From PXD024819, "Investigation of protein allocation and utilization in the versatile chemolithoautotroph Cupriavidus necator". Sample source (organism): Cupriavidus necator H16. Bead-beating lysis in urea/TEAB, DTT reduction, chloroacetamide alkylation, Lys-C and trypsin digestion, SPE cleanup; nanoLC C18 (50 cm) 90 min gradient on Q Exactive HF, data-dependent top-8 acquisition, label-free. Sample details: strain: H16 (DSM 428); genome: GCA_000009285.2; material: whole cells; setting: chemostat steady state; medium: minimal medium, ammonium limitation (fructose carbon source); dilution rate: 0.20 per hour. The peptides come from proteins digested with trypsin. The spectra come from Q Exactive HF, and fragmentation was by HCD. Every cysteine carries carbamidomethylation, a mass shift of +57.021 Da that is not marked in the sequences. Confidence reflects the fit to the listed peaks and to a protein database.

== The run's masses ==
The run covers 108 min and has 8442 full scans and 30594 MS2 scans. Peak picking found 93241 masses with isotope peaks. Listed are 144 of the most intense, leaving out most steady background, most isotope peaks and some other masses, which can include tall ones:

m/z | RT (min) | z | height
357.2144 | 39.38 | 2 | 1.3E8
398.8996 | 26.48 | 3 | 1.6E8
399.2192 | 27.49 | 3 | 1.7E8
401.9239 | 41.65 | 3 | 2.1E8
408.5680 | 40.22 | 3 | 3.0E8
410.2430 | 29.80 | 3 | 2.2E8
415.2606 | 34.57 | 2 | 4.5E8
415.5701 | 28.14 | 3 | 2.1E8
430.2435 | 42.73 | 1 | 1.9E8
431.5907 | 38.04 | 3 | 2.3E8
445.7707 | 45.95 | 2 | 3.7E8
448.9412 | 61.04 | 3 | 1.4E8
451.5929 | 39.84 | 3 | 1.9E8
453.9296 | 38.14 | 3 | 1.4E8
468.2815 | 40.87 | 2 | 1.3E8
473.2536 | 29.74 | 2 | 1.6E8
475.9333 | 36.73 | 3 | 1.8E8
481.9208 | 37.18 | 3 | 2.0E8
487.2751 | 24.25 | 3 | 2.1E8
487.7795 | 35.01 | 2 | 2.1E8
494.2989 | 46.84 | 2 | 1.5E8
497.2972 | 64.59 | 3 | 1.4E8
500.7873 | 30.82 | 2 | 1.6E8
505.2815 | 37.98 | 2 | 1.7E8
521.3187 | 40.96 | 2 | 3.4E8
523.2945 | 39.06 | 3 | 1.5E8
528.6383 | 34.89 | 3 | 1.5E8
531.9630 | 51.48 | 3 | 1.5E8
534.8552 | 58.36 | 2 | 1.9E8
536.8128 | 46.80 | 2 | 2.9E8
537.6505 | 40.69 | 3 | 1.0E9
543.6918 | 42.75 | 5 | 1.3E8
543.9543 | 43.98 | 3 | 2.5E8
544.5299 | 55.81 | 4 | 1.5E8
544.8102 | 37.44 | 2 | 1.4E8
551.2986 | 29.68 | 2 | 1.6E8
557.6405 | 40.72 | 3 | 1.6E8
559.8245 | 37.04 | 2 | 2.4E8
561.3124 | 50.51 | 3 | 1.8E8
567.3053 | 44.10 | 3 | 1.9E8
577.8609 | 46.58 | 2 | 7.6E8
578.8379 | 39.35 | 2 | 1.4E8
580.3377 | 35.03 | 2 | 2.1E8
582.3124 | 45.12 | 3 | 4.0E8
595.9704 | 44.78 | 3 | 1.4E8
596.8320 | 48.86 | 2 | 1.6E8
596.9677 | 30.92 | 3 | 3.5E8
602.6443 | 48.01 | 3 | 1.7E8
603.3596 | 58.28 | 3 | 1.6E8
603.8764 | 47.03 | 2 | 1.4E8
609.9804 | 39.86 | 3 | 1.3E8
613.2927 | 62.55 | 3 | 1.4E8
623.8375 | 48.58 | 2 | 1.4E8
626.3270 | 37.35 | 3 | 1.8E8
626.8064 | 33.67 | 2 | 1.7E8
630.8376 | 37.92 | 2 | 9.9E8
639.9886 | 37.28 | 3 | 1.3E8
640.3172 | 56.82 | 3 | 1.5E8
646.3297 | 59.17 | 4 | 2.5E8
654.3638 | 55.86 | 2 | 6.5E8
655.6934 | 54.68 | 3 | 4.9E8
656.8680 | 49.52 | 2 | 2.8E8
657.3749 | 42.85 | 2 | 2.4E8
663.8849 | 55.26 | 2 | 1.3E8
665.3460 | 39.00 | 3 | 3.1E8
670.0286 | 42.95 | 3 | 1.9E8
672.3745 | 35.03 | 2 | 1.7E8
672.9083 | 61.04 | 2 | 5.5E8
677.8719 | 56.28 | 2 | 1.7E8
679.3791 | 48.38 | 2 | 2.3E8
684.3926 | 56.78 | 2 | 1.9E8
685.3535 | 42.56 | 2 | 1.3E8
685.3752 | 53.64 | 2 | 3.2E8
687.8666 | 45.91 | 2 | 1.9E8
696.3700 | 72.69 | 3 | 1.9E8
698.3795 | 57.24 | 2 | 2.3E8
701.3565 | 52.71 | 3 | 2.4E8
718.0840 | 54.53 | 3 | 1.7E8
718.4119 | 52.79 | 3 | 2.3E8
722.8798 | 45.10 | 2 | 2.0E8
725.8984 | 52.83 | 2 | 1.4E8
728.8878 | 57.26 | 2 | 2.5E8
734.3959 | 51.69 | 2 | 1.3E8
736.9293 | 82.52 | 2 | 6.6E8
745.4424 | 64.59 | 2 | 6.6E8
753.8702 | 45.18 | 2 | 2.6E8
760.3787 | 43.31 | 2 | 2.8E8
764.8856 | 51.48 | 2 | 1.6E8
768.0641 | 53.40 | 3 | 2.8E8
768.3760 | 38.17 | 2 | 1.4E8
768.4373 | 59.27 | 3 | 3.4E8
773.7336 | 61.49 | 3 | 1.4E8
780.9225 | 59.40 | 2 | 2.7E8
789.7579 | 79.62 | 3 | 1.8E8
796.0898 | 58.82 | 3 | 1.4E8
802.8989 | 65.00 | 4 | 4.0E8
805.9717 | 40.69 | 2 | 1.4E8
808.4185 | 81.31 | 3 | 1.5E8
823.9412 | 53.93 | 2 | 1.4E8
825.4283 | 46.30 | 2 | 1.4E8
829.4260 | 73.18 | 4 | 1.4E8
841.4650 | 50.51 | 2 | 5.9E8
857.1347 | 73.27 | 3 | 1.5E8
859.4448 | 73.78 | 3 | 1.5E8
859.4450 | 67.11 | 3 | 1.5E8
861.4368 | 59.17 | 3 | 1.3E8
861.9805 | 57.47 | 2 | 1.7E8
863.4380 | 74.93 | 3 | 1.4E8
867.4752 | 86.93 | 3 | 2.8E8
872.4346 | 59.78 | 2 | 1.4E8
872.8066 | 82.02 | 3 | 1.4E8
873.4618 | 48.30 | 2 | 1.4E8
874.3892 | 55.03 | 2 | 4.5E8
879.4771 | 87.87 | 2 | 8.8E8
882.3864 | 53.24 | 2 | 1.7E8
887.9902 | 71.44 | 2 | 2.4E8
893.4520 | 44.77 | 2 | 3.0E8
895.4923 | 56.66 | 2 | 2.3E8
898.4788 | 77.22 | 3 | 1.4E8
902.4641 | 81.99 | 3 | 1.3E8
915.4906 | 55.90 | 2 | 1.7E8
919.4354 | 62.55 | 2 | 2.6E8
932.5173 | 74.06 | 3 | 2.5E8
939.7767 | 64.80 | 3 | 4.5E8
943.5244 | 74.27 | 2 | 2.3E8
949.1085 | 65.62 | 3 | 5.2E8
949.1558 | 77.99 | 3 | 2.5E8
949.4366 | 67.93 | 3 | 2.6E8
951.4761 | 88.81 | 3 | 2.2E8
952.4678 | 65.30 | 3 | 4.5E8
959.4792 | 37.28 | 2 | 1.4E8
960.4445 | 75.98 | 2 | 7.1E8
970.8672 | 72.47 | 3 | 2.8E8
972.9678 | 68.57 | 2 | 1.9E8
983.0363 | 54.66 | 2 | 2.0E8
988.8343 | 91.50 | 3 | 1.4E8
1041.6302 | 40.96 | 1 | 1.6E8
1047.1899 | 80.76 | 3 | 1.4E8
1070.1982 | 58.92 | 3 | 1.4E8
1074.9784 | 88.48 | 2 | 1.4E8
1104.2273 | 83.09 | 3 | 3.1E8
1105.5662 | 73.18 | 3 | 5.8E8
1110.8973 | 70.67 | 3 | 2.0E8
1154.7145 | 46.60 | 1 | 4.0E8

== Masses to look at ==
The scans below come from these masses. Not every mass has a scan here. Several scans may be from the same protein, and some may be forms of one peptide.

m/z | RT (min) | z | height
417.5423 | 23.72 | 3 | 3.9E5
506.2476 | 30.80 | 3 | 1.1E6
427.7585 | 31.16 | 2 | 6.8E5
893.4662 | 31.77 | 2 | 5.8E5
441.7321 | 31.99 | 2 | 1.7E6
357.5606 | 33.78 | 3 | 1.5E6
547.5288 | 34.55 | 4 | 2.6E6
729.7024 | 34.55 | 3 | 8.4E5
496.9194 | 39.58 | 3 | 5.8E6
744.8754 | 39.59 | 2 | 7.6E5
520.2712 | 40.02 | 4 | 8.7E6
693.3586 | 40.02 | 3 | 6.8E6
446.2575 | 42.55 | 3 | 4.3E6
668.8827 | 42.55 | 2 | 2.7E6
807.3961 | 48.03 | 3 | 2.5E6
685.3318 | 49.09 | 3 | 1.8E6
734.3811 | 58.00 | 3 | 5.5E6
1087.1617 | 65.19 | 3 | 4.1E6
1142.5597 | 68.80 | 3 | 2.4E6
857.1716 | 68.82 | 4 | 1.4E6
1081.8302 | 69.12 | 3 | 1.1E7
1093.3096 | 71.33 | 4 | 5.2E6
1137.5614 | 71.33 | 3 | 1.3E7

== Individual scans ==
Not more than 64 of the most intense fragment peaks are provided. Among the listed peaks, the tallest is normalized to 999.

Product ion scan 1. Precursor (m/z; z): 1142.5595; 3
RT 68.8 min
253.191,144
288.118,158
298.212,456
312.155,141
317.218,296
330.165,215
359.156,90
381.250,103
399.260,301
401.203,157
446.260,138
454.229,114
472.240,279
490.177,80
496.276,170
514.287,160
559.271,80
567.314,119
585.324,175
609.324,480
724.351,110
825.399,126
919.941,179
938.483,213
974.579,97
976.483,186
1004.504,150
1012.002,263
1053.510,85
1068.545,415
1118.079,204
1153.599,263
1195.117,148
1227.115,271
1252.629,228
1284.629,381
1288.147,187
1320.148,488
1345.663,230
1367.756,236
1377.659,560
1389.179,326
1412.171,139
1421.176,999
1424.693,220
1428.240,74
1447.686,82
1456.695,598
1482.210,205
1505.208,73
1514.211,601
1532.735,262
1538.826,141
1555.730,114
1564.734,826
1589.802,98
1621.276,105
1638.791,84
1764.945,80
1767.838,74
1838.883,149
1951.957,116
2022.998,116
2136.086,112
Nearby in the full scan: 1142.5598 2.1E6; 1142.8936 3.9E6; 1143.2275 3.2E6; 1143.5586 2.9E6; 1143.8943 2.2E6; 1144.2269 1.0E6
Sequences that fit:
1. ALITDASDADM[Oxidation]AVLALAENVSREDLTDYEIGK, probability 99%
Peaks accounted for:
253.191,144 "?"
288.118,158 "TDA internal"
298.212,456 "b3+"
312.155,141 "ITD-H2O internal"
317.218,296 "y3+"
330.165,215 "ITD internal"
359.156,90 "?"
381.250,103 "b4-H2O+"
399.260,301 "b4+"
401.203,157 "ITDA internal"
446.260,138 "y4+"
454.229,114 "?"
472.240,279 "?"
490.177,80 "?"
496.276,170 "b5-H2O+"
514.287,160 "b5+"
559.271,80 "?"
567.314,119 "b6-H2O+"
585.324,175 "b6+"
609.324,480 "y5+"
724.351,110 "y6+"
825.399,126 "y7+"
919.941,179 "y16++"
938.483,213 "y8+"
974.579,97 "?"
976.483,186 "y17++"
1004.504,150 "?"
1012.002,263 "y18++"
1053.510,85 "y9+"
1068.545,415 "y19++"
1118.079,204 "y20++"
1153.599,263 "y21++"
1195.117,148 "y22-CH4SO++"
1227.115,271 "y22++"
1252.629,228 "y23-CH4SO++"
1284.629,381 "y23++"
1288.147,187 "y24-CH4SO++"
1320.148,488 "y24++"
1345.663,230 "y25-CH4SO++"
1367.756,236 "?"
1377.659,560 "y25++"
1389.179,326 "y26-CH4SO++"
1412.171,139 "y26-H2O++"
1421.176,999 "y26++"
1424.693,220 "y27-CH4SO++"
1428.240,74 "?"
1447.686,82 "y27-H2O++"
1456.695,598 "y27++"
1482.210,205 "y28-CH4SO++"
1505.208,73 "y28-H2O++"
1514.211,601 "y28++"
1532.735,262 "y29-CH4SO++"
1538.826,141 "?"
1555.730,114 "y29-H2O++"
1564.734,826 "y29++"
1589.802,98 "?"
1621.276,105 "y30++"
1638.791,84 "y14+"
1764.945,80 "?"
1767.838,74 "y15+"
1838.883,149 "y16+"
1951.957,116 "y17+"
2022.998,116 "y18+"
2136.086,112 "y19+"

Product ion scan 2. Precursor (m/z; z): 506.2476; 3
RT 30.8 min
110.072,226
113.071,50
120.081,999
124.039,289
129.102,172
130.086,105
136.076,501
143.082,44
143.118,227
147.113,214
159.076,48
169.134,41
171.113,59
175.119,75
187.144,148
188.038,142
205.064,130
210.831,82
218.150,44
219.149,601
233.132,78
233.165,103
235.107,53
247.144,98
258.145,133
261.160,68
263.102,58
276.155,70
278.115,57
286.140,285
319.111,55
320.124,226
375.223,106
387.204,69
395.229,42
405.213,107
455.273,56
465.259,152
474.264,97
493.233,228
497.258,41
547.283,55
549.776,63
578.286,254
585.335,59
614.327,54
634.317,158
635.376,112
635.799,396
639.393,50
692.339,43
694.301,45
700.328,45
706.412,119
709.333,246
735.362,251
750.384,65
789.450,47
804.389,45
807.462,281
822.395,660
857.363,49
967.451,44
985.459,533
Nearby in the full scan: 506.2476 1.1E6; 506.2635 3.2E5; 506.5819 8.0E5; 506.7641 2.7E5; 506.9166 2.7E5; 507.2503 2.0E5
Sequences that fit:
1. VFDGLYSTSERDK, probability 99%
Peaks accounted for:
110.072,226 "?"
113.071,50 "?"
120.081,999 "immonium F"
124.039,289 "?"
129.102,172 "y1-H2O+"
130.086,105 "y1-NH3+"
136.076,501 "immonium Y"
143.082,44 "?"
143.118,227 "GL-CO internal"
147.113,214 "y1+"
159.076,48 "?"
169.134,41 "?"
171.113,59 "GL internal"
175.119,75 "?"
187.144,148 "?"
188.038,142 "?"
205.064,130 "?"
210.831,82 "?"
218.150,44 "?"
219.149,601 "a2+"
233.132,78 "?"
233.165,103 "?"
235.107,53 "FD-CO internal"
247.144,98 "b2+"
258.145,133 "?"
261.160,68 "?"
263.102,58 "FD internal"
276.155,70 "?"
278.115,57 "?"
286.140,285 "DGL internal"
319.111,55 "?"
320.124,226 "FDG internal"
375.223,106 "?"
387.204,69 "?"
395.229,42 "?"
405.213,107 "?"
455.273,56 "?"
465.259,152 "?"
474.264,97 "?"
493.233,228 "y8++"
497.258,41 "?"
547.283,55 "y4+"
549.776,63 "y9++"
578.286,254 "y10++"
585.335,59 "?"
614.327,54 "?"
634.317,158 "y5+"
635.376,112 "?"
635.799,396 "y11++"
639.393,50 "?"
692.339,43 "?"
694.301,45 "?"
700.328,45 "y12-H2O++"
706.412,119 "?"
709.333,246 "y12++"
735.362,251 "y6+"
750.384,65 "?"
789.450,47 "?"
804.389,45 "y7-H2O+"
807.462,281 "?"
822.395,660 "y7+"
857.363,49 "?"
967.451,44 "y8-H2O+"
985.459,533 "y8+"
Further peaks fit a co-eluting peptide: GM[Oxidation]TAFIVEK/2 at m/z 506.26, with 205.06 -> b2+; 276.16 -> y2+; 375.22 -> y3+; 635.38 -> y5+; 706.41 -> y6+; 807.46 -> y7+

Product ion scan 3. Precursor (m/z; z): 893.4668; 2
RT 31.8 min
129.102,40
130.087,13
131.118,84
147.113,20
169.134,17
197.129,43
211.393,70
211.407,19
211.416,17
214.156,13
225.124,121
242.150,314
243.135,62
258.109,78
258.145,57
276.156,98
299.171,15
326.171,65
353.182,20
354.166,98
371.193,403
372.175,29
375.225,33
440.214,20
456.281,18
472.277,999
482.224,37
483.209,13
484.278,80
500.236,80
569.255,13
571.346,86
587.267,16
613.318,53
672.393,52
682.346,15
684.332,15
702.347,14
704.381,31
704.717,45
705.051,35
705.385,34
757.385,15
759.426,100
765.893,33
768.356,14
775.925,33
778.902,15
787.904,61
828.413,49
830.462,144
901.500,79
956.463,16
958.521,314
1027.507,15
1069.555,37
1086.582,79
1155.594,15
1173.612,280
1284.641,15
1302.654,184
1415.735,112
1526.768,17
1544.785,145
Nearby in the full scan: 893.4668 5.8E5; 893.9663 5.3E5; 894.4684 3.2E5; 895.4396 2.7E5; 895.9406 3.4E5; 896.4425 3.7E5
Sequences that fit:
1. IQELESQGAASTVPVEK, probability 99%
Peaks accounted for:
129.102,40 "y1-H2O+"
130.087,13 "y1-NH3+"
131.118,84 "?"
147.113,20 "y1+"
169.134,17 "VP-CO internal"
197.129,43 "VP internal"
211.393,70 "?"
211.407,19 "?"
211.416,17 "?"
214.156,13 "a2+"
225.124,121 "b2-NH3+"
242.150,314 "b2+"
243.135,62 "EL internal"
258.109,78 "QE internal"
258.145,57 "y2-H2O+"
276.156,98 "y2+"
299.171,15 "?"
326.171,65 "PVE internal"
353.182,20 "b3-H2O+"
354.166,98 "b3-NH3+"
371.193,403 "b3+"
372.175,29 "ELE internal"
375.225,33 "y3+"
440.214,20 "?"
456.281,18 "a4+"
472.277,999 "y4+"
482.224,37 "?"
483.209,13 "?"
484.278,80 "b4+"
500.236,80 "QELE internal"
569.255,13 "?"
571.346,86 "y5+"
587.267,16 "?"
613.318,53 "b5+"
672.393,52 "y6+"
682.346,15 "b6-H2O+"
684.332,15 "?"
702.347,14 "?"
704.381,31 "?"
704.717,45 "?"
705.051,35 "?"
705.385,34 "?"
757.385,15 "?"
759.426,100 "y7+"
765.893,33 "?"
768.356,14 "?"
775.925,33 "?"
778.902,15 "?"
787.904,61 "?"
828.413,49 "b7+"
830.462,144 "y8+"
901.500,79 "y9+"
956.463,16 "b9+"
958.521,314 "y10+"
1027.507,15 "b10+"
1069.555,37 "y11-NH3+"
1086.582,79 "y11+"
1155.594,15 "y12-H2O+"
1173.612,280 "y12+"
1284.641,15 "y13-H2O+"
1302.654,184 "y13+"
1415.735,112 "y14+"
1526.768,17 "y15-H2O+"
1544.785,145 "y15+"

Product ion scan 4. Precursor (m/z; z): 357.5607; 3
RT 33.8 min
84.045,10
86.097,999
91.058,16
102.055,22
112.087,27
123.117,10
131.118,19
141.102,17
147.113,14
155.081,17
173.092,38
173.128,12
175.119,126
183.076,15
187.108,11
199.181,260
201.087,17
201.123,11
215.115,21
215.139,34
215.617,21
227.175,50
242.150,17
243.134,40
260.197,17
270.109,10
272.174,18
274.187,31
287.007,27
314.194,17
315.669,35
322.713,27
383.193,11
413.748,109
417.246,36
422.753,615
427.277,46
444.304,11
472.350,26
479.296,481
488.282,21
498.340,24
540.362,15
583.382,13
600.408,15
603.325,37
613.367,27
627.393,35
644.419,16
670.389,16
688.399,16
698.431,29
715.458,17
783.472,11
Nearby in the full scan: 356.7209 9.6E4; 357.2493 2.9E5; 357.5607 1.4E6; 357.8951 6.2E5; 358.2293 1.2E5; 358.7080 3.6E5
Sequences that fit:
1. LLEASLLRR, probability 99%
Peaks accounted for:
84.045,10 "immonium E-H2O"
86.097,999 "immonium L/I"
91.058,16 "?"
102.055,22 "immonium E"
112.087,27 "immonium R-NH3"
123.117,10 "?"
131.118,19 "?"
141.102,17 "?"
147.113,14 "?"
155.081,17 "?"
173.092,38 "EA-CO internal"
173.128,12 "SL-CO internal"
175.119,126 "y1+"
183.076,15 "EA-H2O internal"
187.108,11 "?"
199.181,260 "a2+"
201.087,17 "EA internal"
201.123,11 "SL internal"
215.115,21 "?"
215.139,34 "LE-CO internal"
215.617,21 "?"
227.175,50 "b2+"
242.150,17 "?"
243.134,40 "LE internal"
260.197,17 "?"
270.109,10 "?"
272.174,18 "?"
274.187,31 "?"
287.007,27 "?"
314.194,17 "y2-NH3+"
315.669,35 "?"
322.713,27 "y5++"
383.193,11 "?"
413.748,109 "y7-H2O++"
417.246,36 "?"
422.753,615 "y7++"
427.277,46 "y3-NH3+"
444.304,11 "y3+"
472.350,26 "?"
479.296,481 "y8++"
488.282,21 "?"
498.340,24 "?"
540.362,15 "y4-NH3+"
583.382,13 "?"
600.408,15 "?"
603.325,37 "?"
613.367,27 "?"
627.393,35 "y5-NH3+"
644.419,16 "y5+"
670.389,16 "?"
688.399,16 "?"
698.431,29 "y6-NH3+"
715.458,17 "y6+"
783.472,11 "?"

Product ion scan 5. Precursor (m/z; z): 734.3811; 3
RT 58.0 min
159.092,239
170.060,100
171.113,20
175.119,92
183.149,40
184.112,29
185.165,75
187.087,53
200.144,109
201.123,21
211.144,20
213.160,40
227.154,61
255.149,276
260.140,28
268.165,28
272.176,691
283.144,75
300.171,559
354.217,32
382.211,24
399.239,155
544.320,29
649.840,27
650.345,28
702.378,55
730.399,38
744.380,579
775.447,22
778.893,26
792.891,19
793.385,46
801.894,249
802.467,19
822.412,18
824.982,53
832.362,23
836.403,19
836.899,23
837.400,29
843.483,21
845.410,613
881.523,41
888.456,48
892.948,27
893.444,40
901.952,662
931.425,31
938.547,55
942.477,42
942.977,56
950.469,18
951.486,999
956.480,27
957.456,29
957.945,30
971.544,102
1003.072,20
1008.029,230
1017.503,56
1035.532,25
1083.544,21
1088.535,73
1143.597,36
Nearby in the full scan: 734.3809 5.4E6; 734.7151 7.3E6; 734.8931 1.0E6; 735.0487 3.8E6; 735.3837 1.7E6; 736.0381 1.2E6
Sequences that fit:
1. WLVISN[Deamidated]GMRGDQLWQQLR, probability 99%
Peaks accounted for:
159.092,239 "immonium W"
170.060,100 "?"
171.113,20 "?"
175.119,92 "y1+"
183.149,40 "?"
184.112,29 "?"
185.165,75 "LV-CO internal"
187.087,53 "?"
200.144,109 "?"
201.123,21 "IS internal"
211.144,20 "?"
213.160,40 "LV internal"
227.154,61 "?"
255.149,276 "?"
260.140,28 "?"
268.165,28 "?"
272.176,691 "a2+"
283.144,75 "?"
300.171,559 "b2+"
354.217,32 "?"
382.211,24 "?"
399.239,155 "b3+"
544.320,29 "y4+"
649.840,27 "?"
650.345,28 "y10++"
702.378,55 "?"
730.399,38 "y5+"
744.380,579 "y12++"
775.447,22 "?"
778.893,26 "?"
792.891,19 "y13-H2O++"
793.385,46 "y13-NH3++"
801.894,249 "y13++"
802.467,19 "?"
822.412,18 "?"
824.982,53 "?"
832.362,23 "?"
836.403,19 "y14-H2O++"
836.899,23 "y14-NH3++"
837.400,29 "y14-NH3++ isotope"
843.483,21 "y6+"
845.410,613 "y14++"
881.523,41 "?"
888.456,48 "?"
892.948,27 "y15-H2O++"
893.444,40 "b15++"
901.952,662 "y15++"
931.425,31 "?"
938.547,55 "?"
942.477,42 "y16-H2O++"
942.977,56 "y16-NH3++"
950.469,18 "?"
951.486,999 "y16++"
956.480,27 "?"
957.456,29 "?"
957.945,30 "?"
971.544,102 "y7+"
1003.072,20 "?"
1008.029,230 "y17++"
1017.503,56 "?"
1035.532,25 "?"
1083.544,21 "?"
1088.535,73 "?"
1143.597,36 "y9+"

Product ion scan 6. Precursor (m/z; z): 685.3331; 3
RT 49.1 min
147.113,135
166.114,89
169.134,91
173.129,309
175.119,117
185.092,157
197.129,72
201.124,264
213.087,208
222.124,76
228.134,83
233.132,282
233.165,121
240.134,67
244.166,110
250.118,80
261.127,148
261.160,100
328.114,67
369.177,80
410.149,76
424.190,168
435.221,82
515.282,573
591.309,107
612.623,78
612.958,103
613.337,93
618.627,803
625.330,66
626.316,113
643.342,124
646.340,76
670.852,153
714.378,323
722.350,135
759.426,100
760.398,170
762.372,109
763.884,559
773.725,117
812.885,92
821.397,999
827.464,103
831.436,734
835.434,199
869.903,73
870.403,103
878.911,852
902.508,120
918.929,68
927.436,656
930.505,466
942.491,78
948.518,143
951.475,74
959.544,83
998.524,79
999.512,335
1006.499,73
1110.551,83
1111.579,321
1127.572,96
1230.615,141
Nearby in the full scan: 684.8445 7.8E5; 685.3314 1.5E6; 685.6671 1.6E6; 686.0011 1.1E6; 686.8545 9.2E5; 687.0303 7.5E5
Sequences that fit:
1. VTPDN[Deamidated]GESYFELIAGERR, probability 90%
Peaks accounted for:
147.113,135 "?"
166.114,89 "y2++"
169.134,91 "?"
173.129,309 "a2+"
175.119,117 "y1+"
185.092,157 "?"
197.129,72 "?"
201.124,264 "b2+"
213.087,208 "?"
222.124,76 "y3-NH3++"
228.134,83 "?"
233.132,282 "?"
233.165,121 "?"
240.134,67 "?"
244.166,110 "?"
250.118,80 "?"
261.127,148 "?"
261.160,100 "?"
328.114,67 "PDN[Deamidated] internal"
369.177,80 "?"
410.149,76 "?"
424.190,168 "?"
435.221,82 "?"
515.282,573 "?"
591.309,107 "?"
612.623,78 "?"
612.958,103 "?"
613.337,93 "?"
618.627,803 "y16+++"
625.330,66 "?"
626.316,113 "?"
643.342,124 "?"
646.340,76 "?"
670.852,153 "y11++"
714.378,323 "?"
722.350,135 "?"
759.426,100 "?"
760.398,170 "?"
762.372,109 "?"
763.884,559 "y13++"
773.725,117 "?"
812.885,92 "y14-NH3++"
821.397,999 "y14++"
827.464,103 "?"
831.436,734 "?"
835.434,199 "?"
869.903,73 "y15-H2O++"
870.403,103 "y15-NH3++"
878.911,852 "y15++"
902.508,120 "?"
918.929,68 "y16-NH3++"
927.436,656 "y16++"
930.505,466 "?"
942.491,78 "?"
948.518,143 "?"
951.475,74 "?"
959.544,83 "?"
998.524,79 "?"
999.512,335 "?"
1006.499,73 "?"
1110.551,83 "?"
1111.579,321 "?"
1127.572,96 "?"
1230.615,141 "?"

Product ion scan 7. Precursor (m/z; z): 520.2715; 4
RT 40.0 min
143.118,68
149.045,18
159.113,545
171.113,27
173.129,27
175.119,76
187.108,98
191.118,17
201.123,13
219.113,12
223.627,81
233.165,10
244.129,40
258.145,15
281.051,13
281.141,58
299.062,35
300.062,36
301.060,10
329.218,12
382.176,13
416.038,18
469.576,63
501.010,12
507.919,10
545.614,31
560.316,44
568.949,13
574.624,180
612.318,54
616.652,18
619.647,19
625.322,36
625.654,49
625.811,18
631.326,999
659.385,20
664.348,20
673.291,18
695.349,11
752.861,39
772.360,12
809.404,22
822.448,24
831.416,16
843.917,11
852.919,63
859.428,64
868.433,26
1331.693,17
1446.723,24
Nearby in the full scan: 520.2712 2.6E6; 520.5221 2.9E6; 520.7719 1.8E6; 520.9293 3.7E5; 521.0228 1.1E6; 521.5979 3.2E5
Sequences that fit:
1. SVGLSLDRVNFTVEDRDR, probability 99%
Peaks accounted for:
143.118,68 "GL-CO internal"
149.045,18 "?"
159.113,545 "a2+"
171.113,27 "GL internal"
173.129,27 "LS-CO internal"
175.119,76 "y1+"
187.108,98 "b2+"
191.118,17 "?"
201.123,13 "LS internal"
219.113,12 "?"
223.627,81 "y3++"
233.165,10 "?"
244.129,40 "b3+"
258.145,15 "GLS internal"
281.051,13 "?"
281.141,58 "y4++"
299.062,35 "?"
300.062,36 "?"
301.060,10 "?"
329.218,12 "?"
382.176,13 "?"
416.038,18 "?"
469.576,63 "y11+++"
501.010,12 "?"
507.919,10 "y12+++"
545.614,31 "y13+++"
560.316,44 "?"
568.949,13 "?"
574.624,180 "y14+++"
612.318,54 "y15+++"
616.652,18 "?"
619.647,19 "?"
625.322,36 "?"
625.654,49 "?"
625.811,18 "y10++"
631.326,999 "y16+++"
659.385,20 "?"
664.348,20 "y17+++"
673.291,18 "y5-NH3+"
695.349,11 "y11-NH3++"
752.861,39 "y12-NH3++"
772.360,12 "y6-NH3+"
809.404,22 "y13-NH3++"
822.448,24 "?"
831.416,16 "?"
843.917,11 "?"
852.919,63 "y14-NH3++"
859.428,64 "?"
868.433,26 "?"
1331.693,17 "?"
1446.723,24 "?"

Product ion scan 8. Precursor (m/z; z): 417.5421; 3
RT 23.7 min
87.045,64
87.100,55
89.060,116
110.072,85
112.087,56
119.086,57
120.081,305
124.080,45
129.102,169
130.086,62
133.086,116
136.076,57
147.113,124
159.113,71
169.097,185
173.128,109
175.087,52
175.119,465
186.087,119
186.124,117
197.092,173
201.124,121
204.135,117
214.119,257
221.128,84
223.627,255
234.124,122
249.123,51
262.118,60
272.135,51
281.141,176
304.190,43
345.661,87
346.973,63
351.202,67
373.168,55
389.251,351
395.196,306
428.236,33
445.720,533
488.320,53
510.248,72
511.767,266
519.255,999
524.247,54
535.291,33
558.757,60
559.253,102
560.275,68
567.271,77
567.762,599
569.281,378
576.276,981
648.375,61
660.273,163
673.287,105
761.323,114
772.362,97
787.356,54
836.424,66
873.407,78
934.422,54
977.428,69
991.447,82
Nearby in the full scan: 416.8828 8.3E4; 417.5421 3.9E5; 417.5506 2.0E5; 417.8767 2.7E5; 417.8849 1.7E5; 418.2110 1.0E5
Compared with scan 7, this peptide measures about 827.45 Da lighter. The peaks in common include that scan's y1+, y3++ and y4++.
Sequences that fit:
1. VNFTVEDRDR, probability 99%
Peaks accounted for:
87.045,64 "?"
87.100,55 "?"
89.060,116 "?"
110.072,85 "?"
112.087,56 "immonium R-NH3"
119.086,57 "?"
120.081,305 "immonium F"
124.080,45 "?"
129.102,169 "?"
130.086,62 "?"
133.086,116 "?"
136.076,57 "?"
147.113,124 "?"
159.113,71 "?"
169.097,185 "?"
173.128,109 "TV-CO internal"
175.087,52 "?"
175.119,465 "y1+"
186.087,119 "?"
186.124,117 "a2+"
197.092,173 "b2-NH3+"
201.124,121 "TV internal"
204.135,117 "?"
214.119,257 "b2+"
221.128,84 "FT-CO internal"
223.627,255 "y3++"
234.124,122 "NF-CO internal"
249.123,51 "FT internal"
262.118,60 "NF internal"
272.135,51 "y2-H2O+"
281.141,176 "y4++"
304.190,43 "?"
345.661,87 "y5++"
346.973,63 "?"
351.202,67 "?"
373.168,55 "?"
389.251,351 "?"
395.196,306 "y6++"
428.236,33 "y3-H2O+"
445.720,533 "y7++"
488.320,53 "?"
510.248,72 "y8-H2O++"
511.767,266 "?"
519.255,999 "y8++"
524.247,54 "?"
535.291,33 "?"
558.757,60 "?"
559.253,102 "?"
560.275,68 "?"
567.271,77 "y9-H2O++"
567.762,599 "y9-NH3++"
569.281,378 "?"
576.276,981 "y9++"
648.375,61 "?"
660.273,163 "?"
673.287,105 "y5-NH3+"
761.323,114 "?"
772.362,97 "y6-NH3+"
787.356,54 "b7-H2O+"
836.424,66 "?"
873.407,78 "y7-NH3+"
934.422,54 "?"
977.428,69 "?"
991.447,82 "?"

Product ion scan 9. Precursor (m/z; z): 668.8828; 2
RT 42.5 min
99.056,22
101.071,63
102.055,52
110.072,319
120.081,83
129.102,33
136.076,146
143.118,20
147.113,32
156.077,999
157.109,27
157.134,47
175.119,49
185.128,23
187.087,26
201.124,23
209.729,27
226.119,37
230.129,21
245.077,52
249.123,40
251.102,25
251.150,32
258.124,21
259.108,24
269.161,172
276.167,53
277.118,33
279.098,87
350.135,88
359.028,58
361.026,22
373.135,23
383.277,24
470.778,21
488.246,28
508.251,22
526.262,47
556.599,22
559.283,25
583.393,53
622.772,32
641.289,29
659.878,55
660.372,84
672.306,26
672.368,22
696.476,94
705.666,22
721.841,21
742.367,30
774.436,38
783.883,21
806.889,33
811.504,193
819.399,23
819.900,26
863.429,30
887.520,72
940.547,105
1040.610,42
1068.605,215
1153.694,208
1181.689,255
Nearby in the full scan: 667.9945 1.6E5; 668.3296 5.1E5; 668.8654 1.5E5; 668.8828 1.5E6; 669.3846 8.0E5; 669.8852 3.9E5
Sequences that fit:
1. RILSLIDEQLH, probability 65%
2. RILSLLDEQLH, probability 35%
Fragments explained for the first candidate:
99.056,22 "?"
101.071,63 "immonium Q"
102.055,52 "immonium E"
110.072,319 "immonium H"
120.081,83 "?"
129.102,33 "?"
136.076,146 "?"
143.118,20 "?"
147.113,32 "?"
156.077,999 "y1+"
157.109,27 "?"
157.134,47 "?"
175.119,49 "?"
185.128,23 "?"
187.087,26 "?"
201.124,23 "LS internal"
209.729,27 "?"
226.119,37 "?"
230.129,21 "?"
245.077,52 "DE internal"
249.123,40 "?"
251.102,25 "?"
251.150,32 "y2-H2O+"
258.124,21 "?"
259.108,24 "?"
269.161,172 "y2+"
276.167,53 "?"
277.118,33 "?"
279.098,87 "?"
350.135,88 "?"
359.028,58 "?"
361.026,22 "?"
373.135,23 "DEQ internal"
383.277,24 "b3+"
470.778,21 "b8++"
488.246,28 "?"
508.251,22 "y4-H2O+"
526.262,47 "y4+"
556.599,22 "?"
559.283,25 "?"
583.393,53 "b5+"
622.772,32 "?"
641.289,29 "y5+"
659.878,55 "parent-H2O++"
660.372,84 "parent-NH3++"
672.306,26 "?"
672.368,22 "?"
696.476,94 "b6+"
705.666,22 "?"
721.841,21 "?"
742.367,30 "?"
774.436,38 "?"
783.883,21 "?"
806.889,33 "?"
811.504,193 "b7+"
819.399,23 "?"
819.900,26 "?"
863.429,30 "?"
887.520,72 "?"
940.547,105 "b8+"
1040.610,42 "a9+"
1068.605,215 "b9+"
1153.694,208 "a10+"
1181.689,255 "b10+"

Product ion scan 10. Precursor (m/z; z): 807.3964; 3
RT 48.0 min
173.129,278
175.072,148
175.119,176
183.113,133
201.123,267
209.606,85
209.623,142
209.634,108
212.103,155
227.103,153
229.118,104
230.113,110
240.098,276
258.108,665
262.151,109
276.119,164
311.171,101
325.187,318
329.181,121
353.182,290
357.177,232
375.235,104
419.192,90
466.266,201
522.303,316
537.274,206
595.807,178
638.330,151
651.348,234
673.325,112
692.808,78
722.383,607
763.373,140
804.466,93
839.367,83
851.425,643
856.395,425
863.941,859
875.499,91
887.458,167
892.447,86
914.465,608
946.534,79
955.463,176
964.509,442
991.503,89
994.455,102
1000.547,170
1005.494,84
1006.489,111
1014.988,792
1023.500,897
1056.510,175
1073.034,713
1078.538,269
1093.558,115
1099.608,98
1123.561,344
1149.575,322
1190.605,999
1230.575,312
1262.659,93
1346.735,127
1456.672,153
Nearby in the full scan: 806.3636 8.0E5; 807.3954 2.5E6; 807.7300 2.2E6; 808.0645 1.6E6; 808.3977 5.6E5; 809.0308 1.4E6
Sequences that fit:
1. SSTVW[Dioxidation]TPRPADPELEAEFLSR, probability 90%
Peaks accounted for:
173.129,278 "TV-CO internal"
175.072,148 "b2+"
175.119,176 "y1+"
183.113,133 "TV-H2O internal"
201.123,267 "TV internal"
209.606,85 "?"
209.623,142 "?"
209.634,108 "?"
212.103,155 "?"
227.103,153 "PE internal"
229.118,104 "?"
230.113,110 "?"
240.098,276 "?"
258.108,665 "b3-H2O+"
262.151,109 "y2+"
276.119,164 "b3+"
311.171,101 "?"
325.187,318 "?"
329.181,121 "?"
353.182,290 "y6-NH3++"
357.177,232 "b4-H2O+"
375.235,104 "y3+"
419.192,90 "TVW[Dioxidation] internal"
466.266,201 "?"
522.303,316 "y4+"
537.274,206 "PRPAD internal"
595.807,178 "y10++"
638.330,151 "?"
651.348,234 "y5+"
673.325,112 "?"
692.808,78 "?"
722.383,607 "y6+"
763.373,140 "?"
804.466,93 "?"
839.367,83 "?"
851.425,643 "y7+"
856.395,425 "?"
863.941,859 "y15++"
875.499,91 "?"
887.458,167 "?"
892.447,86 "?"
914.465,608 "y16++"
946.534,79 "?"
955.463,176 "?"
964.509,442 "y8+"
991.503,89 "?"
994.455,102 "?"
1000.547,170 "?"
1005.494,84 "?"
1006.489,111 "?"
1014.988,792 "y17-NH3++"
1023.500,897 "y17++"
1056.510,175 "?"
1073.034,713 "y18++"
1078.538,269 "?"
1093.558,115 "y9+"
1099.608,98 "?"
1123.561,344 "y19++"
1149.575,322 "?"
1190.605,999 "y10+"
1230.575,312 "b11+"
1262.659,93 "?"
1346.735,127 "?"
1456.672,153 "b13+"

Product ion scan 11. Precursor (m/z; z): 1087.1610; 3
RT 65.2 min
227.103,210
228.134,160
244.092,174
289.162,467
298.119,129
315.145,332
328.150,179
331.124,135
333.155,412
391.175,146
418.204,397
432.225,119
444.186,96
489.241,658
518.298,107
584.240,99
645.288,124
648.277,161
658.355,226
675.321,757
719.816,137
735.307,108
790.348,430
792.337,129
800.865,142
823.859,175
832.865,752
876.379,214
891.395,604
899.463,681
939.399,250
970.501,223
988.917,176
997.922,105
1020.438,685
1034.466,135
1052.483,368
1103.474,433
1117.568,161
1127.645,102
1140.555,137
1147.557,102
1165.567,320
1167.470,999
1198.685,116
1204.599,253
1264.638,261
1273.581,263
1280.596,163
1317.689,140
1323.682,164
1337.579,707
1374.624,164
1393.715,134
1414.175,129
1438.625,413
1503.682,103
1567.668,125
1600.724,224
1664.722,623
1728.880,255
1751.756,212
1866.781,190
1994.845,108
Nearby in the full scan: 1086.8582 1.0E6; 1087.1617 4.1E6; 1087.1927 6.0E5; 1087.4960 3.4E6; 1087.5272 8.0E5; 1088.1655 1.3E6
Sequences that fit:
1. GFWQESGFLLVQDSPETGIM[Oxidation]ETDWAENR isolated at M+1, probability 99%
Peaks accounted for:
227.103,210 "PE internal"
228.134,160 "VQ internal"
244.092,174 "QD internal"
289.162,467 "y2+"
298.119,129 "?"
315.145,332 "WQ internal"
328.150,179 "PET internal"
331.124,135 "QDS internal"
333.155,412 "?"
391.175,146 "b3+"
418.204,397 "y3+"
432.225,119 "?"
444.186,96 "WQE internal"
489.241,658 "y4+"
518.298,107 "?"
584.240,99 "y9++"
645.288,124 "PETGIM[Oxidation] internal"
648.277,161 "b5+"
658.355,226 "?"
675.321,757 "y5+"
719.816,137 "y12++"
735.307,108 "b6+"
790.348,430 "y6+"
792.337,129 "b7+"
800.865,142 "y14-CH4SO++"
823.859,175 "y14-H2O++"
832.865,752 "y14++"
876.379,214 "y15++"
891.395,604 "y7+"
899.463,681 "?"
939.399,250 "b8+"
970.501,223 "?"
988.917,176 "y17-H2O++"
997.922,105 "y17++"
1020.438,685 "y8+"
1034.466,135 "b9-H2O+"
1052.483,368 "b9+"
1103.474,433 "y9-CH4SO+"
1117.568,161 "?"
1127.645,102 "?"
1140.555,137 "?"
1147.557,102 "b10-H2O+"
1165.567,320 "b10+"
1167.470,999 "y9+"
1198.685,116 "?"
1204.599,253 "?"
1264.638,261 "b11+"
1273.581,263 "y11-CH4SO+"
1280.596,163 "?"
1317.689,140 "?"
1323.682,164 "?"
1337.579,707 "y11+"
1374.624,164 "y12-CH4SO+"
1393.715,134 "?"
1414.175,129 "?"
1438.625,413 "y12+"
1503.682,103 "?"
1567.668,125 "y13+"
1600.724,224 "y14-CH4SO+"
1664.722,623 "y14+"
1728.880,255 "?"
1751.756,212 "y15+"
1866.781,190 "y16+"
1994.845,108 "y17+"

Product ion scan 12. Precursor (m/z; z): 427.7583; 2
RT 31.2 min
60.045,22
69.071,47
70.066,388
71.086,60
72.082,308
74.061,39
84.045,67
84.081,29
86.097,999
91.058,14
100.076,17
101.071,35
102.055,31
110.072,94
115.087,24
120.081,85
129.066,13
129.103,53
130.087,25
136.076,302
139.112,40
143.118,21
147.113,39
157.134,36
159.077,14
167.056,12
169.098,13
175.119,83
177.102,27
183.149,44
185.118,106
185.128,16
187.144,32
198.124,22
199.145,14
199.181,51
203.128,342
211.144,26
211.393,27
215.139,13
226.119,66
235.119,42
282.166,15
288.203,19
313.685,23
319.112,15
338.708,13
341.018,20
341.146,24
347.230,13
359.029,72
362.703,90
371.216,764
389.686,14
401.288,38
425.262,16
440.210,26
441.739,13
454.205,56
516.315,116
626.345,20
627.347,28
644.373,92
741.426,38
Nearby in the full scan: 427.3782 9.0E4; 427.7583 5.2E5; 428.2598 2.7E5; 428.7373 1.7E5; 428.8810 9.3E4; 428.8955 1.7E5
Sequences that fit:
1. IPQDIIR, probability 98%
Peaks accounted for:
60.045,22 "?"
69.071,47 "?"
70.066,388 "immonium P"
71.086,60 "?"
72.082,308 "?"
74.061,39 "?"
84.045,67 "immonium Q-NH3"
84.081,29 "?"
86.097,999 "immonium L/I"
91.058,14 "?"
100.076,17 "?"
101.071,35 "immonium Q"
102.055,31 "?"
110.072,94 "?"
115.087,24 "?"
120.081,85 "?"
129.066,13 "?"
129.103,53 "?"
130.087,25 "?"
136.076,302 "?"
139.112,40 "?"
143.118,21 "?"
147.113,39 "?"
157.134,36 "?"
159.077,14 "?"
167.056,12 "?"
169.098,13 "?"
175.119,83 "y1+"
177.102,27 "?"
183.149,44 "a2+"
185.118,106 "?"
185.128,16 "?"
187.144,32 "?"
198.124,22 "PQ-CO internal"
199.145,14 "?"
199.181,51 "?"
203.128,342 "?"
211.144,26 "b2+"
211.393,27 "?"
215.139,13 "?"
226.119,66 "PQ internal"
235.119,42 "?"
282.166,15 "?"
288.203,19 "y2+"
313.685,23 "y5-H2O++"
319.112,15 "?"
338.708,13 "?"
341.018,20 "?"
341.146,24 "PQD internal"
347.230,13 "?"
359.029,72 "?"
362.703,90 "y6-NH3++"
371.216,764 "y6++"
389.686,14 "?"
401.288,38 "y3+"
425.262,16 "?"
440.210,26 "?"
441.739,13 "?"
454.205,56 "?"
516.315,116 "y4+"
626.345,20 "?"
627.347,28 "y5-NH3+"
644.373,92 "y5+"
741.426,38 "y6+"

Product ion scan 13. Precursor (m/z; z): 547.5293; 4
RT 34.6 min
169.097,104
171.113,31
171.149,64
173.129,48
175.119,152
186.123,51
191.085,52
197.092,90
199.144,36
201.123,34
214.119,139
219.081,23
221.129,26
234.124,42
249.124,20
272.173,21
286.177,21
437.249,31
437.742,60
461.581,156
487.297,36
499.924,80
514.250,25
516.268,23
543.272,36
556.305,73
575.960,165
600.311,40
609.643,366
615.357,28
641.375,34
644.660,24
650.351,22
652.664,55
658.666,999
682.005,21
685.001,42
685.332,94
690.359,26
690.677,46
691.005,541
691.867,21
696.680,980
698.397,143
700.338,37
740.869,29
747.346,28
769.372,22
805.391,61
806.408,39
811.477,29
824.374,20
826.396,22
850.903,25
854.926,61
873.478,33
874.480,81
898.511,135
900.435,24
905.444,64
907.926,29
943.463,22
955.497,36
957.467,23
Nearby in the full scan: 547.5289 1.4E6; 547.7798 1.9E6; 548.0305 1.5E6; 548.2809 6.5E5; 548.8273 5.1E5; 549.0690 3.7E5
Relative to scan 8, the neutral mass is about 936.48 Da heavier. Recurring here: that scan's b2+ and y1+. Shifted by that mass, divided by the ion's charge: scan 8's y3++ to 691.87 (y11++ here).
Sequences that fit:
1. VNFTVEDRDRGQGLYYVR, probability 99%
Peaks accounted for:
169.097,104 "?"
171.113,31 "GL internal"
171.149,64 "?"
173.129,48 "TV-CO internal"
175.119,152 "y1+"
186.123,51 "a2+"
191.085,52 "?"
197.092,90 "b2-NH3+"
199.144,36 "?"
201.123,34 "TV internal"
214.119,139 "b2+"
219.081,23 "?"
221.129,26 "FT-CO internal"
234.124,42 "?"
249.124,20 "FT internal"
272.173,21 "?"
286.177,21 "?"
437.249,31 "y3+"
437.742,60 "?"
461.581,156 "y11+++"
487.297,36 "?"
499.924,80 "y12+++"
514.250,25 "?"
516.268,23 "?"
543.272,36 "parent-NH3++++"
556.305,73 "y9++"
575.960,165 "y14+++"
600.311,40 "y4+"
609.643,366 "y15+++"
615.357,28 "?"
641.375,34 "?"
644.660,24 "?"
650.351,22 "?"
652.664,55 "?"
658.666,999 "y16+++"
682.005,21 "?"
685.001,42 "?"
685.332,94 "?"
690.359,26 "?"
690.677,46 "?"
691.005,541 "?"
691.867,21 "y11++"
696.680,980 "y17+++"
698.397,143 "?"
700.338,37 "b12-H2O++"
740.869,29 "y12-NH3++"
747.346,28 "?"
769.372,22 "?"
805.391,61 "y13-NH3++"
806.408,39 "?"
811.477,29 "?"
824.374,20 "?"
826.396,22 "?"
850.903,25 "?"
854.926,61 "y14-NH3++"
873.478,33 "?"
874.480,81 "?"
898.511,135 "?"
900.435,24 "?"
905.444,64 "y15-NH3++"
907.926,29 "?"
943.463,22 "b8-H2O+"
955.497,36 "y8+"
957.467,23 "b16++"

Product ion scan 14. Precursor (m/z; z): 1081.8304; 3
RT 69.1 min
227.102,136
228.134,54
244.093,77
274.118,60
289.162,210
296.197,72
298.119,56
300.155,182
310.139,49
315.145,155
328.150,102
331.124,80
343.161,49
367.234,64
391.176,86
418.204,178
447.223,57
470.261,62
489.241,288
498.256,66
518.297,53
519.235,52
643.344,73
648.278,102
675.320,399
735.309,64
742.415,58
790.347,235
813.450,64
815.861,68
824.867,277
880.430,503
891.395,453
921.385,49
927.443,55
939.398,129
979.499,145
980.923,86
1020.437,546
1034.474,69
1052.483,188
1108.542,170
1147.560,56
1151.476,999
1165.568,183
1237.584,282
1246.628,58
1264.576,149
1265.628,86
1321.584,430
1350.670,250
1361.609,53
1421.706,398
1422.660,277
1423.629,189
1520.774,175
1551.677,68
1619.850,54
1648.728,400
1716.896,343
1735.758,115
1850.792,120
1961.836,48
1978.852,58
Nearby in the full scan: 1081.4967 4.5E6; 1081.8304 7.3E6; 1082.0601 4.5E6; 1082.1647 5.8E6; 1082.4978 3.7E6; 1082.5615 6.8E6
Sequences that fit:
1. GFWQESGFLLVQDSPETGIMETDWAENR isolated at M+1, probability 99%
Peaks accounted for:
227.102,136 "PE internal"
228.134,54 "VQ internal"
244.093,77 "QD internal"
274.118,60 "?"
289.162,210 "y2+"
296.197,72 "?"
298.119,56 "?"
300.155,182 "?"
310.139,49 "PET-H2O internal"
315.145,155 "WQ internal"
328.150,102 "PET internal"
331.124,80 "QDS internal"
343.161,49 "VQD internal"
367.234,64 "?"
391.176,86 "b3+"
418.204,178 "y3+"
447.223,57 "?"
470.261,62 "?"
489.241,288 "y4+"
498.256,66 "PETGI internal"
518.297,53 "?"
519.235,52 "b4+"
643.344,73 "?"
648.278,102 "b5+"
675.320,399 "y5+"
735.309,64 "b6+"
742.415,58 "?"
790.347,235 "y6+"
813.450,64 "?"
815.861,68 "y14-H2O++"
824.867,277 "y14++"
880.430,503 "?"
891.395,453 "y7+"
921.385,49 "b8-H2O+"
927.443,55 "?"
939.398,129 "b8+"
979.499,145 "?"
980.923,86 "y17-H2O++"
1020.437,546 "y8+"
1034.474,69 "b9-H2O+"
1052.483,188 "b9+"
1108.542,170 "?"
1147.560,56 "b10-H2O+"
1151.476,999 "y9+"
1165.568,183 "b10+"
1237.584,282 "?"
1246.628,58 "b11-H2O+"
1264.576,149 "?"
1265.628,86 "?"
1321.584,430 "y11+"
1350.670,250 "?"
1361.609,53 "?"
1421.706,398 "?"
1422.660,277 "?"
1423.629,189 "?"
1520.774,175 "?"
1551.677,68 "y13+"
1619.850,54 "?"
1648.728,400 "y14+"
1716.896,343 "?"
1735.758,115 "y15+"
1850.792,120 "y16+"
1961.836,48 "?"
1978.852,58 "y17+"

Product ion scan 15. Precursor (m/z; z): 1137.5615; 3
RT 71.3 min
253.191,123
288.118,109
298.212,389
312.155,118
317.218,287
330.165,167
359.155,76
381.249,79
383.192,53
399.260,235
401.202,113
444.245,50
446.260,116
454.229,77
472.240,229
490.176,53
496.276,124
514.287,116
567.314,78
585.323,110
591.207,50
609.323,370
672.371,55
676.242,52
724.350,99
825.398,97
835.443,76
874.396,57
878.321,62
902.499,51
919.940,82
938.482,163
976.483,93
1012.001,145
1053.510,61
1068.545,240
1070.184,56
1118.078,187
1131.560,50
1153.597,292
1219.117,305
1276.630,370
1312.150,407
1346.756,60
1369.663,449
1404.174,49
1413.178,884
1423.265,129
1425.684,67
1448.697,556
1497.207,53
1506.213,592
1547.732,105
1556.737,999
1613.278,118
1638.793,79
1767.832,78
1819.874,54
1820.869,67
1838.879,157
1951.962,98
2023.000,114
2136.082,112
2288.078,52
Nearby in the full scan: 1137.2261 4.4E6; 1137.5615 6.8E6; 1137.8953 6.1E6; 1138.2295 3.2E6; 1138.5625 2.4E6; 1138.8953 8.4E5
Sequences that fit:
1. ALITDASDADMAVLALAENVSREDLTDYEIGK isolated at M+1, probability 99%
Peaks accounted for:
253.191,123 "?"
288.118,109 "TDA internal"
298.212,389 "b3+"
312.155,118 "ITD-H2O internal"
317.218,287 "y3+"
330.165,167 "ITD internal"
359.155,76 "?"
381.249,79 "b4-H2O+"
383.192,53 "?"
399.260,235 "b4+"
401.202,113 "ITDA internal"
444.245,50 "?"
446.260,116 "y4+"
454.229,77 "?"
472.240,229 "?"
490.176,53 "?"
496.276,124 "b5-H2O+"
514.287,116 "b5+"
567.314,78 "b6-H2O+"
585.323,110 "b6+"
591.207,50 "?"
609.323,370 "y5+"
672.371,55 "?"
676.242,52 "?"
724.350,99 "y6+"
825.398,97 "y7+"
835.443,76 "?"
874.396,57 "?"
878.321,62 "?"
902.499,51 "?"
919.940,82 "y16++"
938.482,163 "y8+"
976.483,93 "y17++"
1012.001,145 "y18++"
1053.510,61 "y9+"
1068.545,240 "y19++"
1070.184,56 "?"
1118.078,187 "y20++"
1131.560,50 "parent-NH3+++"
1153.597,292 "y21++"
1219.117,305 "y22++"
1276.630,370 "y23++"
1312.150,407 "y24++"
1346.756,60 "?"
1369.663,449 "y25++"
1404.174,49 "y26-H2O++"
1413.178,884 "y26++"
1423.265,129 "?"
1425.684,67 "y12+"
1448.697,556 "y27++"
1497.207,53 "y28-H2O++"
1506.213,592 "y28++"
1547.732,105 "y29-H2O++"
1556.737,999 "y29++"
1613.278,118 "y30++"
1638.793,79 "y14+"
1767.832,78 "y15+"
1819.874,54 "?"
1820.869,67 "y16-H2O+"
1838.879,157 "y16+"
1951.962,98 "y17+"
2023.000,114 "y18+"
2136.082,112 "y19+"
2288.078,52 "?"

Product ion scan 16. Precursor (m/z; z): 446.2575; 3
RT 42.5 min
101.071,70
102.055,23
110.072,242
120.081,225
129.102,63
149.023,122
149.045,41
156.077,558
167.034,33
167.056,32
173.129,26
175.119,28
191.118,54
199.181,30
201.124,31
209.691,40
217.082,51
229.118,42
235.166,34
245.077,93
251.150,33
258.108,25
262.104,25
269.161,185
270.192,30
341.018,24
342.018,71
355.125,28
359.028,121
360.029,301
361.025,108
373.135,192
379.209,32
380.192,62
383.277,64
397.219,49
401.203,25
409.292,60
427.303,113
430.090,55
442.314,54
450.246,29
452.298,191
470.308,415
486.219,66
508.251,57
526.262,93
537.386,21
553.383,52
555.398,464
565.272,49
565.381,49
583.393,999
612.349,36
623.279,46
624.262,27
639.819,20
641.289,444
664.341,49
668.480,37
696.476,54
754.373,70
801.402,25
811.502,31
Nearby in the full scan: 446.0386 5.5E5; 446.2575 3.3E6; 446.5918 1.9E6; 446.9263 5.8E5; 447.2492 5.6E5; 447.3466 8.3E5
Sequences that fit:
1. RILSLIDEQLH, probability 65%
2. RILSLLDEQLH, probability 35%
Fragments explained for the first candidate:
101.071,70 "immonium Q"
102.055,23 "immonium E"
110.072,242 "immonium H"
120.081,225 "?"
129.102,63 "?"
149.023,122 "?"
149.045,41 "?"
156.077,558 "y1+"
167.034,33 "?"
167.056,32 "?"
173.129,26 "LS-CO internal"
175.119,28 "?"
191.118,54 "?"
199.181,30 "?"
201.124,31 "LS internal"
209.691,40 "?"
217.082,51 "DE-CO internal"
229.118,42 "ID internal"
235.166,34 "?"
245.077,93 "DE internal"
251.150,33 "y2-H2O+"
258.108,25 "EQ internal"
262.104,25 "?"
269.161,185 "y2+"
270.192,30 "b2+"
341.018,24 "?"
342.018,71 "?"
355.125,28 "DEQ-H2O internal"
359.028,121 "?"
360.029,301 "?"
361.025,108 "?"
373.135,192 "DEQ internal"
379.209,32 "y3-H2O+"
380.192,62 "y3-NH3+"
383.277,64 "b3+"
397.219,49 "y3+"
401.203,25 "?"
409.292,60 "?"
427.303,113 "?"
430.090,55 "?"
442.314,54 "a4+"
450.246,29 "?"
452.298,191 "b4-H2O+"
470.308,415 "b4+"
486.219,66 "IDEQ internal"
508.251,57 "y4-H2O+"
526.262,93 "y4+"
537.386,21 "?"
553.383,52 "?"
555.398,464 "a5+"
565.272,49 "?"
565.381,49 "b5-H2O+"
583.393,999 "b5+"
612.349,36 "?"
623.279,46 "y5-H2O+"
624.262,27 "y5-NH3+"
639.819,20 "?"
641.289,444 "y5+"
664.341,49 "?"
668.480,37 "a6+"
696.476,54 "b6+"
754.373,70 "y6+"
801.402,25 "?"
811.502,31 "b7+"

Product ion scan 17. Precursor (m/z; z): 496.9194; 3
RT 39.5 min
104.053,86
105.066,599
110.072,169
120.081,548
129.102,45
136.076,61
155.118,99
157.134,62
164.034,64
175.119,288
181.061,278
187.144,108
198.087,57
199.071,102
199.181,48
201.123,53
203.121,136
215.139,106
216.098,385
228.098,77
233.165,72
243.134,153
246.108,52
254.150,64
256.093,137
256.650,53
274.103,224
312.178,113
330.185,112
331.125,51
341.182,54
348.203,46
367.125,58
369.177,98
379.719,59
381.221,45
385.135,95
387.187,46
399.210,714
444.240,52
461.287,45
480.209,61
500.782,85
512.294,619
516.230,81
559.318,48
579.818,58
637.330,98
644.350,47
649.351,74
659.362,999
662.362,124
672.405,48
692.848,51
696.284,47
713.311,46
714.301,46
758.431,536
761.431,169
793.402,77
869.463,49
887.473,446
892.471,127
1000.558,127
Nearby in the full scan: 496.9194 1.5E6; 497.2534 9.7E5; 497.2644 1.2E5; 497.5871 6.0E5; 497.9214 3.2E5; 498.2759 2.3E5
Sequences that fit:
1. SQN[Deamidated]GTLEVFISHR, probability 99%
Peaks accounted for:
104.053,86 "?"
105.066,599 "?"
110.072,169 "immonium H"
120.081,548 "immonium F"
129.102,45 "?"
136.076,61 "?"
155.118,99 "?"
157.134,62 "?"
164.034,64 "?"
175.119,288 "y1+"
181.061,278 "?"
187.144,108 "TL-CO internal"
198.087,57 "b2-H2O+"
199.071,102 "b2-NH3+"
199.181,48 "?"
201.123,53 "IS internal"
203.121,136 "?"
215.139,106 "TL internal"
216.098,385 "b2+"
228.098,77 "?"
233.165,72 "?"
243.134,153 "LE internal"
246.108,52 "?"
254.150,64 "?"
256.093,137 "N[Deamidated]GT-H2O internal"
256.650,53 "y4++"
274.103,224 "N[Deamidated]GT internal"
312.178,113 "y2+"
330.185,112 "y5++"
331.125,51 "b3+"
341.182,54 "?"
348.203,46 "?"
367.125,58 "?"
369.177,98 "?"
379.719,59 "y6++"
381.221,45 "?"
385.135,95 "?"
387.187,46 "N[Deamidated]GTL internal"
399.210,714 "y3+"
444.240,52 "y7++"
461.287,45 "?"
480.209,61 "?"
500.782,85 "y8++"
512.294,619 "y4+"
516.230,81 "?"
559.318,48 "?"
579.818,58 "y10++"
637.330,98 "y11++"
644.350,47 "?"
649.351,74 "?"
659.362,999 "y5+"
662.362,124 "?"
672.405,48 "?"
692.848,51 "y12-NH3++"
696.284,47 "?"
713.311,46 "b7-H2O+"
714.301,46 "b7-NH3+"
758.431,536 "y6+"
761.431,169 "?"
793.402,77 "?"
869.463,49 "y7-H2O+"
887.473,446 "y7+"
892.471,127 "?"
1000.558,127 "y8+"

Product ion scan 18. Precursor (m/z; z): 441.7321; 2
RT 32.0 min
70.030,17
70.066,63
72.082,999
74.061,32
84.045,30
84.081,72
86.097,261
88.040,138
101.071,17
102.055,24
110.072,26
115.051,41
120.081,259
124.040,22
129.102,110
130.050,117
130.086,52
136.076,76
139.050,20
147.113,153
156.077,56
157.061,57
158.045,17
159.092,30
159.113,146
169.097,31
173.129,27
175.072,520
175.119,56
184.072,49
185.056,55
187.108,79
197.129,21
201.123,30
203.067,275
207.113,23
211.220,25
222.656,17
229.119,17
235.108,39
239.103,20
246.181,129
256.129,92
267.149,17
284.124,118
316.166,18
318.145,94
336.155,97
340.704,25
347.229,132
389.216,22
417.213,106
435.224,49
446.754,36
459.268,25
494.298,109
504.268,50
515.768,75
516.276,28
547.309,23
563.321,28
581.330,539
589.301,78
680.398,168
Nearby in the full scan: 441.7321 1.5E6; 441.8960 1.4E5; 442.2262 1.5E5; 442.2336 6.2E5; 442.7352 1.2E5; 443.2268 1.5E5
Sequences that fit:
1. DSVSFTVK, probability 99%
Peaks accounted for:
70.030,17 "?"
70.066,63 "?"
72.082,999 "immonium V"
74.061,32 "immonium T"
84.045,30 "?"
84.081,72 "immonium K-NH3"
86.097,261 "?"
88.040,138 "a1+"
101.071,17 "?"
102.055,24 "?"
110.072,26 "?"
115.051,41 "?"
120.081,259 "immonium F"
124.040,22 "?"
129.102,110 "y1-H2O+"
130.050,117 "?"
130.086,52 "y1-NH3+"
136.076,76 "?"
139.050,20 "?"
147.113,153 "y1+"
156.077,56 "?"
157.061,57 "?"
158.045,17 "?"
159.092,30 "?"
159.113,146 "SV-CO internal"
169.097,31 "SV-H2O internal"
173.129,27 "TV-CO internal"
175.072,520 "a2+"
175.119,56 "?"
184.072,49 "?"
185.056,55 "b2-H2O+"
187.108,79 "SV internal"
197.129,21 "?"
201.123,30 "TV internal"
203.067,275 "b2+"
207.113,23 "SF-CO internal"
211.220,25 "?"
222.656,17 "?"
229.119,17 "?"
235.108,39 "SF internal"
239.103,20 "?"
246.181,129 "y2+"
256.129,92 "?"
267.149,17 "?"
284.124,118 "b3-H2O+"
316.166,18 "?"
318.145,94 "SFT-H2O internal"
336.155,97 "SFT internal"
340.704,25 "y6++"
347.229,132 "y3+"
389.216,22 "?"
417.213,106 "?"
435.224,49 "VSFT internal"
446.754,36 "?"
459.268,25 "?"
494.298,109 "y4+"
504.268,50 "?"
515.768,75 "?"
516.276,28 "?"
547.309,23 "?"
563.321,28 "y5-H2O+"
581.330,539 "y5+"
589.301,78 "?"
680.398,168 "y6+"

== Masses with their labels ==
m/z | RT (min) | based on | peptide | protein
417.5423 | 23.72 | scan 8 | VNFTVEDRDR | bamC
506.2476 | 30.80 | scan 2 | VFDGLYSTSERDK | bamC
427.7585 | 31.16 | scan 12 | IPQDIIR | bamC
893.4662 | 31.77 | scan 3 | IQELESQGAASTVPVEK | parB
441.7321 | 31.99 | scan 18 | DSVSFTVK | parB
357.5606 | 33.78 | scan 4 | LLEASLLRR | parB
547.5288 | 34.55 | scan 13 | VNFTVEDRDRGQGLYYVR | bamC
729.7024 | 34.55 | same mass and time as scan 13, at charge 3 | VNFTVEDRDRGQGLYYVR | bamC
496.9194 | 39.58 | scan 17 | SQN[Deamidated]GTLEVFISHR | bamC
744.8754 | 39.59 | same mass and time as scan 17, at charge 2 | SQN[Deamidated]GTLEVFISHR | bamC
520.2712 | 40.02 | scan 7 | SVGLSLDRVNFTVEDRDR | bamC
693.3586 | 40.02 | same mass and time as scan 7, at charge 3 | SVGLSLDRVNFTVEDRDR | bamC
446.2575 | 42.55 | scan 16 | RILSLIDEQLH (I or L uncertain) | bamC
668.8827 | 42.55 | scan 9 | RILSLIDEQLH (I or L uncertain) | bamC
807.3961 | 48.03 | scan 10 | SSTVW[Dioxidation]TPRPADPELEAEFLSR | bamC
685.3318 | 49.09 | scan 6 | VTPDN[Deamidated]GESYFELIAGERR | parB
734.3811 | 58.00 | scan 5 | WLVISN[Deamidated]GMRGDQLWQQLR | bamC
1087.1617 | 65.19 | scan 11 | GFWQESGFLLVQDSPETGIM[Oxidation]ETDWAENR isolated at M+1 | bamC
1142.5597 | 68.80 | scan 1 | ALITDASDADM[Oxidation]AVLALAENVSREDLTDYEIGK | parB
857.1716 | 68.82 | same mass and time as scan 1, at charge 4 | ALITDASDADM[Oxidation]AVLALAENVSREDLTDYEIGK | parB
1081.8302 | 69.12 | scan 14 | GFWQESGFLLVQDSPETGIMETDWAENR isolated at M+1 | bamC
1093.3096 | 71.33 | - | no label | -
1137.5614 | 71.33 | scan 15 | ALITDASDADMAVLALAENVSREDLTDYEIGK isolated at M+1 | parB

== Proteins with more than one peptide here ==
- Scans 1, 3, 4, 6, 15 and 18: 5 peptides of ParB/RepB/Spo0J family partition protein (parB, Q7WWW7). These scans cover residues 49-65, 103-120, 134-165, 258-266 and 293-300 of its 328 residues.
- Scans 2, 5, 7, 8, 9, 10, 11, 12, 13, 14, 16 and 17: 10 peptides of Outer membrane protein assembly factor BamC (bamC, Q0KCC5). These scans cover residues 117-162, 165-171, 177-189, 197-209, 221-241, 313-338 and 398-408 of its 408 residues.